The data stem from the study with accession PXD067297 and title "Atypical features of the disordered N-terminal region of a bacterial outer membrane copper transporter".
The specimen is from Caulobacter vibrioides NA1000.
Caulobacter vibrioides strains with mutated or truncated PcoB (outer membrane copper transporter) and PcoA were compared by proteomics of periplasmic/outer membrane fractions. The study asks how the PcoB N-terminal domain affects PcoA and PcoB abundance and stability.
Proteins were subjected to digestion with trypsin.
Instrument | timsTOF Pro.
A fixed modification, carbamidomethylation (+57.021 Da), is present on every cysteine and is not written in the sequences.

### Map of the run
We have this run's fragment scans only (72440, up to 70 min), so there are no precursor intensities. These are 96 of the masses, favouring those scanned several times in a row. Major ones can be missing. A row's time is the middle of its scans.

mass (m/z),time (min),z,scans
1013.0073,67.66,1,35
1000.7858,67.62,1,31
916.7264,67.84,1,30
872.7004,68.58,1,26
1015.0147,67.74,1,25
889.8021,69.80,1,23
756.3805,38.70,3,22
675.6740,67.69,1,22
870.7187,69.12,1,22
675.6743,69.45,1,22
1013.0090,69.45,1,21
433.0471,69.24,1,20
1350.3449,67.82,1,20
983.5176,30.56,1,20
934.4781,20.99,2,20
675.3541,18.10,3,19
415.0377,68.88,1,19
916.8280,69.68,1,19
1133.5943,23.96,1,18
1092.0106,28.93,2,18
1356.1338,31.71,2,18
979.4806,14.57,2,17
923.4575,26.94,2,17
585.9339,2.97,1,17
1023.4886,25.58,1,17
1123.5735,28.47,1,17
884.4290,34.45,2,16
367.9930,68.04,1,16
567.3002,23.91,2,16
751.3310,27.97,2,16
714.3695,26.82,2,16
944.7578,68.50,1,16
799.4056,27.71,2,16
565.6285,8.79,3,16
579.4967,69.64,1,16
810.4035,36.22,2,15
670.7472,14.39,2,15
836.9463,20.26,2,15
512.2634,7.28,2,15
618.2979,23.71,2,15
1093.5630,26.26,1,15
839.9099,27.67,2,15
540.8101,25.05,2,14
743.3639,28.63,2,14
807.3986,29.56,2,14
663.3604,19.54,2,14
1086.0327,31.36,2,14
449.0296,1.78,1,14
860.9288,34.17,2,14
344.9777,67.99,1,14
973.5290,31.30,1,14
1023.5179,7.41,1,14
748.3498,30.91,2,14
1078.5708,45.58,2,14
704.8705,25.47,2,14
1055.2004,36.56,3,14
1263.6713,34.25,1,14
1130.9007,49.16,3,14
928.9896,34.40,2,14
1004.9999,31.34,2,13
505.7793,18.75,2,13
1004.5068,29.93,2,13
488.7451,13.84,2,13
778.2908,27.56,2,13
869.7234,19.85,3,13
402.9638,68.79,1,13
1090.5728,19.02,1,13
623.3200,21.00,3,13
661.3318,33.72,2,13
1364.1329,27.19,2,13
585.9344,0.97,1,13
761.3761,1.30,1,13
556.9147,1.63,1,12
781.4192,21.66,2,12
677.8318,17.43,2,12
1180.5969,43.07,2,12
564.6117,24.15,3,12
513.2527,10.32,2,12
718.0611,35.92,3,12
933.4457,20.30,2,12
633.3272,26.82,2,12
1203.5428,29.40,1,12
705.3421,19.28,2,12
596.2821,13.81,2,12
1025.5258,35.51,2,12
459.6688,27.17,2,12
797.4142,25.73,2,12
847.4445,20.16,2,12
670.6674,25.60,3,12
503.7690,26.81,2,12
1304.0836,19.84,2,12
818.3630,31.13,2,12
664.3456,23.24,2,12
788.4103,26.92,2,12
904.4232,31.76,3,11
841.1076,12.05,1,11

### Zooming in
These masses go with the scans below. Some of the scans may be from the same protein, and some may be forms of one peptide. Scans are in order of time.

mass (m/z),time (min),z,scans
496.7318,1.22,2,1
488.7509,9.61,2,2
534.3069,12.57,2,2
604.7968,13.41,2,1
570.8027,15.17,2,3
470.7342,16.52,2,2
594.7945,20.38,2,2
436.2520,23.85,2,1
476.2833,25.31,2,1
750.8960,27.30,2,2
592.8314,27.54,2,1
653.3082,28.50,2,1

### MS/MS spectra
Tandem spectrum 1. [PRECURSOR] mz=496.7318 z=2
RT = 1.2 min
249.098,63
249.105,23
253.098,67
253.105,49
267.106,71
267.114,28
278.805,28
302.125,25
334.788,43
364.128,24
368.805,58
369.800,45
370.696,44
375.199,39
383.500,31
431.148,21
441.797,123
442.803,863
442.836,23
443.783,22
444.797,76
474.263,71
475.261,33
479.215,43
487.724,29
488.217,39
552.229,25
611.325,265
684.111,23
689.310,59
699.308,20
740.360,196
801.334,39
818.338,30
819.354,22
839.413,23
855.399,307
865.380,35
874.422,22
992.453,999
Potential peptides:
  HDEHVAER 99%
Assignments:
249.098,63 [none]
249.105,23 [none]
253.098,67 [b2]
253.105,49 [none]
267.106,71 [none]
267.114,28 [none]
278.805,28 [none]
302.125,25 [none]
334.788,43 [none]
364.128,24 [b3-H2O]
368.805,58 [none]
369.800,45 [none]
370.696,44 [none]
375.199,39 [y3]
383.500,31 [none]
431.148,21 [none]
441.797,123 [none]
442.803,863 [none]
442.836,23 [none]
443.783,22 [none]
444.797,76 [none]
474.263,71 [y4]
475.261,33 [none]
479.215,43 [none]
487.724,29 [precursor-H2O++]
488.217,39 [precursor-NH3++]
552.229,25 [none]
611.325,265 [y5]
684.111,23 [none]
689.310,59 [b6]
699.308,20 [none]
740.360,196 [y6]
801.334,39 [none]
818.338,30 [b7]
819.354,22 [none]
839.413,23 [none]
855.399,307 [y7]
865.380,35 [none]
874.422,22 [none]
992.453,999 [precursor]

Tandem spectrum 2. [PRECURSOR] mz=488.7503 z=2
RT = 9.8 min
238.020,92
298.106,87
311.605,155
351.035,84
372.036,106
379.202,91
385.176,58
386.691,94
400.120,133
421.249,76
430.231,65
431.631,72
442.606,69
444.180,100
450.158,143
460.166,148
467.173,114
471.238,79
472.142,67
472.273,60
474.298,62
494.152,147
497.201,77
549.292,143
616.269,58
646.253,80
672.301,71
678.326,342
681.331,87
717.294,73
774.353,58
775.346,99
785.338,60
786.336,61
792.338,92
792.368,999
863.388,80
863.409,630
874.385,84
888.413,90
Potential peptides:
  IANEESVSK 99%
Assignments:
238.020,92 [none]
298.106,87 [none]
311.605,155 [none]
351.035,84 [none]
372.036,106 [none]
379.202,91 [none]
385.176,58 [none]
386.691,94 [none]
400.120,133 [none]
421.249,76 [none]
430.231,65 [none]
431.631,72 [none]
442.606,69 [none]
444.180,100 [none]
450.158,143 [none]
460.166,148 [int. NEES]
467.173,114 [none]
471.238,79 [none]
472.142,67 [none]
472.273,60 [none]
474.298,62 [none]
494.152,147 [none]
497.201,77 [none]
549.292,143 [y5]
616.269,58 [none]
646.253,80 [none]
672.301,71 [none]
678.326,342 [y6]
681.331,87 [none]
717.294,73 [none]
774.353,58 [y7-H2O]
775.346,99 [y7-NH3]
785.338,60 [none]
786.336,61 [none]
792.338,92 [none]
792.368,999 [y7]
863.388,80 [none]
863.409,630 [y8]
874.385,84 [none]
888.413,90 [none]

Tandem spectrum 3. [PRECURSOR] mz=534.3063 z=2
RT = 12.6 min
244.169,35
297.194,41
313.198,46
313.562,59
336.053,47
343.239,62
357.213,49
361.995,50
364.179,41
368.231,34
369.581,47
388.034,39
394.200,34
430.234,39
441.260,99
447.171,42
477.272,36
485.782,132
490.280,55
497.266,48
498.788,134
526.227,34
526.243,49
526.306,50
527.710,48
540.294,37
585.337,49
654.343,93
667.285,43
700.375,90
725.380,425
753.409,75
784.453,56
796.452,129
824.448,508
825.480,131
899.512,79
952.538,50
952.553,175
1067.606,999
Potential peptides:
  APAKEVEVKP 98%
Assignments:
244.169,35 [y2]
297.194,41 [int. PAK]
313.198,46 [none]
313.562,59 [none]
336.053,47 [none]
343.239,62 [y3]
357.213,49 [int. KEV]
361.995,50 [none]
364.179,41 [none]
368.231,34 [b4]
369.581,47 [none]
388.034,39 [none]
394.200,34 [none]
430.234,39 [none]
441.260,99 [y8-H2O++]
447.171,42 [none]
477.272,36 [none]
485.782,132 [none]
490.280,55 [y9-NH3++]
497.266,48 [b5]
498.788,134 [y9++]
526.227,34 [none]
526.243,49 [none]
526.306,50 [none]
527.710,48 [none]
540.294,37 [none]
585.337,49 [none]
654.343,93 [int. PAKEVE]
667.285,43 [none]
700.375,90 [y6]
725.380,425 [b7]
753.409,75 [none]
784.453,56 [none]
796.452,129 [a8]
824.448,508 [b8]
825.480,131 [none]
899.512,79 [y8]
952.538,50 [none]
952.553,175 [b9]
1067.606,999 [precursor]

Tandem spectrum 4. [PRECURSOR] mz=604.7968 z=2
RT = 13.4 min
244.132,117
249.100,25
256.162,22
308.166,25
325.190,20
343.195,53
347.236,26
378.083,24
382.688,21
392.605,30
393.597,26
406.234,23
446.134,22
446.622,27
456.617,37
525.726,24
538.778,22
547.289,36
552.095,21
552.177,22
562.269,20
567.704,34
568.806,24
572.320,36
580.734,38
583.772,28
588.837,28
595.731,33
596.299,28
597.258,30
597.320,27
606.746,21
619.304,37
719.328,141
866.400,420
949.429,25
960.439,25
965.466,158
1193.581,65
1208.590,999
Potential peptides:
  DKVFEADTQR 99%
Assignments:
244.132,117 [b2]
249.100,25 [none]
256.162,22 [none]
308.166,25 [none]
325.190,20 [b3-H2O]
343.195,53 [b3]
347.236,26 [none]
378.083,24 [none]
382.688,21 [none]
392.605,30 [none]
393.597,26 [none]
406.234,23 [none]
446.134,22 [none]
446.622,27 [none]
456.617,37 [none]
525.726,24 [none]
538.778,22 [y9-NH3++]
547.289,36 [y9++]
552.095,21 [none]
552.177,22 [none]
562.269,20 [none]
567.704,34 [none]
568.806,24 [none]
572.320,36 [none]
580.734,38 [none]
583.772,28 [none]
588.837,28 [none]
595.731,33 [none]
596.299,28 [none]
597.258,30 [none]
597.320,27 [none]
606.746,21 [none]
619.304,37 [b5]
719.328,141 [y6]
866.400,420 [y7]
949.429,25 [none]
960.439,25 [none]
965.466,158 [y8]
1193.581,65 [none]
1208.590,999 [precursor]

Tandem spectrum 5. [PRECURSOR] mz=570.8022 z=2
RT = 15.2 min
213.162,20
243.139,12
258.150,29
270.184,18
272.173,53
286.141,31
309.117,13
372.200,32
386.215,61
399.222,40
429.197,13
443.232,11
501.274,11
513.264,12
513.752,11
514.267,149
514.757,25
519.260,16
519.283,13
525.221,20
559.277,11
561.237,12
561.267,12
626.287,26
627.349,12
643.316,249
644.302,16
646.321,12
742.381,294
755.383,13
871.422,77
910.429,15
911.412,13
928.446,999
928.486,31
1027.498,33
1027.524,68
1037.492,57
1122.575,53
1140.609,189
Potential peptides:
  LVGEVEQNPR 99%
Assignments:
213.162,20 [b2]
243.139,12 [none]
258.150,29 [none]
270.184,18 [b3]
272.173,53 [y2]
286.141,31 [int. VGE]
309.117,13 [none]
372.200,32 [none]
386.215,61 [y3]
399.222,40 [b4]
429.197,13 [none]
443.232,11 [none]
501.274,11 [none]
513.264,12 [none]
513.752,11 [none]
514.267,149 [y4]
514.757,25 [none]
519.260,16 [none]
519.283,13 [none]
525.221,20 [none]
559.277,11 [none]
561.237,12 [none]
561.267,12 [none]
626.287,26 [y5-NH3]
627.349,12 [none]
643.316,249 [y5]
644.302,16 [none]
646.321,12 [none]
742.381,294 [y6]
755.383,13 [b7]
871.422,77 [y7]
910.429,15 [y8-H2O]
911.412,13 [y8-NH3]
928.446,999 [y8]
928.486,31 [none]
1027.498,33 [none]
1027.524,68 [y9]
1037.492,57 [none]
1122.575,53 [none]
1140.609,189 [none]

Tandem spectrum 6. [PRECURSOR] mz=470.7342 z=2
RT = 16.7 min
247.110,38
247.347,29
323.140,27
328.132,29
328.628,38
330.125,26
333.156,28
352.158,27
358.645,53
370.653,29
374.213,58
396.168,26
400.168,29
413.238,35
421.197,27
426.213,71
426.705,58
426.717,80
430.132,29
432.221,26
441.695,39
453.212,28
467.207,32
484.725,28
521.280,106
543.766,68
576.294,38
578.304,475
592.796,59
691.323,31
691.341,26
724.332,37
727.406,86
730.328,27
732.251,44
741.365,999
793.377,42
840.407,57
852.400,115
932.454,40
Potential peptides:
  AQYGFQAR 98%
Assignments:
247.110,38 [none]
247.347,29 [none]
323.140,27 [none]
328.132,29 [none]
328.628,38 [none]
330.125,26 [none]
333.156,28 [int. GFQ]
352.158,27 [none]
358.645,53 [none]
370.653,29 [none]
374.213,58 [y3]
396.168,26 [none]
400.168,29 [none]
413.238,35 [none]
421.197,27 [none]
426.213,71 [none]
426.705,58 [y7-NH3++]
426.717,80 [none]
430.132,29 [none]
432.221,26 [none]
441.695,39 [none]
453.212,28 [none]
467.207,32 [none]
484.725,28 [none]
521.280,106 [y4]
543.766,68 [none]
576.294,38 [none]
578.304,475 [y5]
592.796,59 [none]
691.323,31 [none]
691.341,26 [none]
724.332,37 [y6-NH3]
727.406,86 [none]
730.328,27 [none]
732.251,44 [none]
741.365,999 [y6]
793.377,42 [none]
840.407,57 [none]
852.400,115 [y7-NH3]
932.454,40 [none]

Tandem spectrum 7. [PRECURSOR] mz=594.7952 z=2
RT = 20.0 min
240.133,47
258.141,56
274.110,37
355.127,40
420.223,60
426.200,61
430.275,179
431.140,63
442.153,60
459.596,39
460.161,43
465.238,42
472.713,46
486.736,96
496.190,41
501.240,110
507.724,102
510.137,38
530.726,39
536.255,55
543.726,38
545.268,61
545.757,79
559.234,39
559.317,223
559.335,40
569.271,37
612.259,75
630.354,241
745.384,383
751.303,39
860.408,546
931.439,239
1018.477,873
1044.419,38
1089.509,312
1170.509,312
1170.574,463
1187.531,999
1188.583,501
Potential peptides:
  VASADDAEAALR 99%
Assignments:
240.133,47 [b3-H2O]
258.141,56 [b3]
274.110,37 [none]
355.127,40 [none]
420.223,60 [none]
426.200,61 [b5-H2O]
430.275,179 [y4]
431.140,63 [int. DDAE]
442.153,60 [none]
459.596,39 [none]
460.161,43 [none]
465.238,42 [none]
472.713,46 [none]
486.736,96 [none]
496.190,41 [none]
501.240,110 [none]
507.724,102 [none]
510.137,38 [none]
530.726,39 [none]
536.255,55 [y11-H2O++]
543.726,38 [none]
545.268,61 [none]
545.757,79 [none]
559.234,39 [b6]
559.317,223 [y5]
559.335,40 [none]
569.271,37 [none]
612.259,75 [b7-H2O]
630.354,241 [y6]
745.384,383 [y7]
751.303,39 [none]
860.408,546 [y8]
931.439,239 [y9]
1018.477,873 [y10]
1044.419,38 [none]
1089.509,312 [y11]
1170.509,312 [none]
1170.574,463 [none]
1187.531,999 [none]
1188.583,501 [precursor]

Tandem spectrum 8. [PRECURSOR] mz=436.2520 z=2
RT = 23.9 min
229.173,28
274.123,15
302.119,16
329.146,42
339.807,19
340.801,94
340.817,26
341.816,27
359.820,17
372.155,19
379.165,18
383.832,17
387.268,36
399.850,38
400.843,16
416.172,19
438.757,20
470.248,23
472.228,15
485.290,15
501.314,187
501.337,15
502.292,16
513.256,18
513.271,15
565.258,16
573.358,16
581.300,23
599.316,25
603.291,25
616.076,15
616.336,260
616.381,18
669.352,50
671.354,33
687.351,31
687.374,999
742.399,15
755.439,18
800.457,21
Potential peptides:
  ALADNVLR 99%
Assignments:
229.173,28 [none]
274.123,15 [none]
302.119,16 [none]
329.146,42 [none]
339.807,19 [none]
340.801,94 [none]
340.817,26 [none]
341.816,27 [none]
359.820,17 [none]
372.155,19 [none]
379.165,18 [none]
383.832,17 [none]
387.268,36 [y3]
399.850,38 [none]
400.843,16 [none]
416.172,19 [none]
438.757,20 [none]
470.248,23 [none]
472.228,15 [none]
485.290,15 [none]
501.314,187 [y4]
501.337,15 [none]
502.292,16 [none]
513.256,18 [none]
513.271,15 [none]
565.258,16 [none]
573.358,16 [none]
581.300,23 [none]
599.316,25 [y5-NH3]
603.291,25 [none]
616.076,15 [none]
616.336,260 [y5]
616.381,18 [none]
669.352,50 [none]
671.354,33 [none]
687.351,31 [none]
687.374,999 [y6]
742.399,15 [none]
755.439,18 [none]
800.457,21 [y7]

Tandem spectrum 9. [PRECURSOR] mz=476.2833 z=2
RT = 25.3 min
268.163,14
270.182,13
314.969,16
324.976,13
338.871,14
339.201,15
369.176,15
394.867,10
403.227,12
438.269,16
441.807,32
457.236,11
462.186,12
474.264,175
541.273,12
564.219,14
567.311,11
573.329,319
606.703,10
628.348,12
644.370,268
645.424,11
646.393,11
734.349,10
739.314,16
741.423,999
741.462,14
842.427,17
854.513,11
Potential peptides:
  PLPAVAVER 99%
Assignments:
268.163,14 [int. PAV]
270.182,13 [int. VAV]
314.969,16 [none]
324.976,13 [none]
338.871,14 [none]
339.201,15 [int. PAVA]
369.176,15 [none]
394.867,10 [none]
403.227,12 [y3]
438.269,16 [int. PAVAV]
441.807,32 [none]
457.236,11 [y4-NH3]
462.186,12 [none]
474.264,175 [y4]
541.273,12 [none]
564.219,14 [none]
567.311,11 [int. PAVAVE]
573.329,319 [y5]
606.703,10 [none]
628.348,12 [none]
644.370,268 [y6]
645.424,11 [none]
646.393,11 [none]
734.349,10 [none]
739.314,16 [none]
741.423,999 [y7]
741.462,14 [none]
842.427,17 [none]
854.513,11 [y8]

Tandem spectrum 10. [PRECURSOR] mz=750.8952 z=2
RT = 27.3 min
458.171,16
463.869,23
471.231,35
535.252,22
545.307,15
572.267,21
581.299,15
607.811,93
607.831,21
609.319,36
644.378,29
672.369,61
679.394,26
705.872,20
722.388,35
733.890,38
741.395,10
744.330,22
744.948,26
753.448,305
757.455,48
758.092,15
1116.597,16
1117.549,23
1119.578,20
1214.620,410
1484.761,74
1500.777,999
Potential peptides:
  GTKPGGMDLVVEAAR 90%
Assignments:
458.171,16 [int. PGGMD]
463.869,23 [none]
471.231,35 [none]
535.252,22 [none]
545.307,15 [y5]
572.267,21 [none]
581.299,15 [none]
607.811,93 [y12++]
607.831,21 [none]
609.319,36 [none]
644.378,29 [y6]
672.369,61 [none]
679.394,26 [none]
705.872,20 [none]
722.388,35 [y14++]
733.890,38 [none]
741.395,10 [none]
744.330,22 [b8]
744.948,26 [none]
753.448,305 [none]
757.455,48 [y7]
758.092,15 [none]
1116.597,16 [none]
1117.549,23 [y11]
1119.578,20 [none]
1214.620,410 [y12]
1484.761,74 [none]
1500.777,999 [precursor]

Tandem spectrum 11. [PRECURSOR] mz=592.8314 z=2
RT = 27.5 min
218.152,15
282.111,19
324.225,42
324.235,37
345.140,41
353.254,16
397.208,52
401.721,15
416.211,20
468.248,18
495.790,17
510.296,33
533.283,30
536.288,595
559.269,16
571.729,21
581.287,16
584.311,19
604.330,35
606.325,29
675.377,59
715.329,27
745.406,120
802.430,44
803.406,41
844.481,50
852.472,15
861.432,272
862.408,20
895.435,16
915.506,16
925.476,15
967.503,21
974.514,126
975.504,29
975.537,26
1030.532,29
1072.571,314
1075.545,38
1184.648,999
Potential peptides:
  LPLGEAASEVAK 99%
Assignments:
218.152,15 [y2]
282.111,19 [none]
324.225,42 [b3]
324.235,37 [none]
345.140,41 [none]
353.254,16 [none]
397.208,52 [int. PLGE]
401.721,15 [none]
416.211,20 [none]
468.248,18 [int. PLGEA]
495.790,17 [none]
510.296,33 [b5]
533.283,30 [y5]
536.288,595 [y11++]
559.269,16 [none]
571.729,21 [none]
581.287,16 [none]
584.311,19 [precursor-NH3++]
604.330,35 [y6]
606.325,29 [none]
675.377,59 [y7]
715.329,27 [none]
745.406,120 [none]
802.430,44 [none]
803.406,41 [none]
844.481,50 [none]
852.472,15 [none]
861.432,272 [y9]
862.408,20 [none]
895.435,16 [none]
915.506,16 [none]
925.476,15 [none]
967.503,21 [b10]
974.514,126 [y10]
975.504,29 [none]
975.537,26 [none]
1030.532,29 [none]
1072.571,314 [none]
1075.545,38 [none]
1184.648,999 [precursor]

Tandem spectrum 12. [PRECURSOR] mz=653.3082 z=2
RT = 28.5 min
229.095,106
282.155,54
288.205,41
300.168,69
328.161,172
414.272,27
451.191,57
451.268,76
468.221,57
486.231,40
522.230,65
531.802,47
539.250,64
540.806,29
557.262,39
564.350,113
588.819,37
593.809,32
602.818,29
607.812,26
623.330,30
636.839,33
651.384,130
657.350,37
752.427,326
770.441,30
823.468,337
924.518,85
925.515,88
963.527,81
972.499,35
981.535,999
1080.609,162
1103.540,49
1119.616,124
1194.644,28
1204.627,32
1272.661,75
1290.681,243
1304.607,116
Potential peptides:
  MAMDSLQDPVAK 90%
Assignments:
229.095,106 [none]
282.155,54 [none]
288.205,41 [none]
300.168,69 [none]
328.161,172 [none]
414.272,27 [y4]
451.191,57 [none]
451.268,76 [none]
468.221,57 [none]
486.231,40 [none]
522.230,65 [none]
531.802,47 [none]
539.250,64 [none]
540.806,29 [none]
557.262,39 [none]
564.350,113 [none]
588.819,37 [none]
593.809,32 [none]
602.818,29 [none]
607.812,26 [none]
623.330,30 [none]
636.839,33 [none]
651.384,130 [none]
657.350,37 [y6]
752.427,326 [y7-H2O]
770.441,30 [y7]
823.468,337 [none]
924.518,85 [none]
925.515,88 [none]
963.527,81 [none]
972.499,35 [y9]
981.535,999 [none]
1080.609,162 [none]
1103.540,49 [y10]
1119.616,124 [none]
1194.644,28 [none]
1204.627,32 [none]
1272.661,75 [none]
1290.681,243 [none]
1304.607,116 [none]

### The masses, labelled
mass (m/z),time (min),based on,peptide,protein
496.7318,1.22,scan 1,HDEHVAER,rsmI
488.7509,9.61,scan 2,IANEESVSK,prs
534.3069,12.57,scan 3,APAKEVEVKP,"ABC membrane transporter, periplasmic component (A0A0H3C9P7)"
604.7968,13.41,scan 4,DKVFEADTQR,sdpA
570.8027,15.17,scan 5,LVGEVEQNPR,"ABC membrane transporter, periplasmic component (A0A0H3C9P7)"
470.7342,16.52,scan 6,AQYGFQAR,Heme:hemopexin-binding protein (A0A0H3C583)
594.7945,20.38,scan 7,VASADDAEAALR,rsmI
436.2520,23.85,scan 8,ALADNVLR,Heme:hemopexin-binding protein (A0A0H3C583)
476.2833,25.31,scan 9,PLPAVAVER,Heme:hemopexin-binding protein (A0A0H3C583)
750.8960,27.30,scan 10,GTKPGGMDLVVEAAR,Heme:hemopexin-binding protein (A0A0H3C583)
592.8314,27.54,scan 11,LPLGEAASEVAK,rsmI
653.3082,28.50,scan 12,MAMDSLQDPVAK,sdpA

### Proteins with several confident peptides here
- Scans 1, 7 and 11: 3 peptides of Ribosomal RNA small subunit methyltransferase I (rsmI, A0A0H3C5A7). These scans cover residues 70-77, 242-253 and 259-270 of its 290 residues.
- Scans 3 and 5: 2 peptides of ABC membrane transporter, periplasmic component (CCNA_02405, A0A0H3C9P7). These scans cover residues 288-297 and 303-312 of its 312 residues.
- Scans 4 and 12: 2 peptides of Soluble lytic murein transglycosylase SdpA (sdpA, A0A0H3C7P1). These scans cover residues 76-87 and 182-191 of its 699 residues.
- Scans 6, 8, 9 and 10: 4 peptides of Heme:hemopexin-binding protein (CCNA_00639, A0A0H3C583). These scans cover residues 141-149, 169-183, 233-240 and 526-533 of its 541 residues.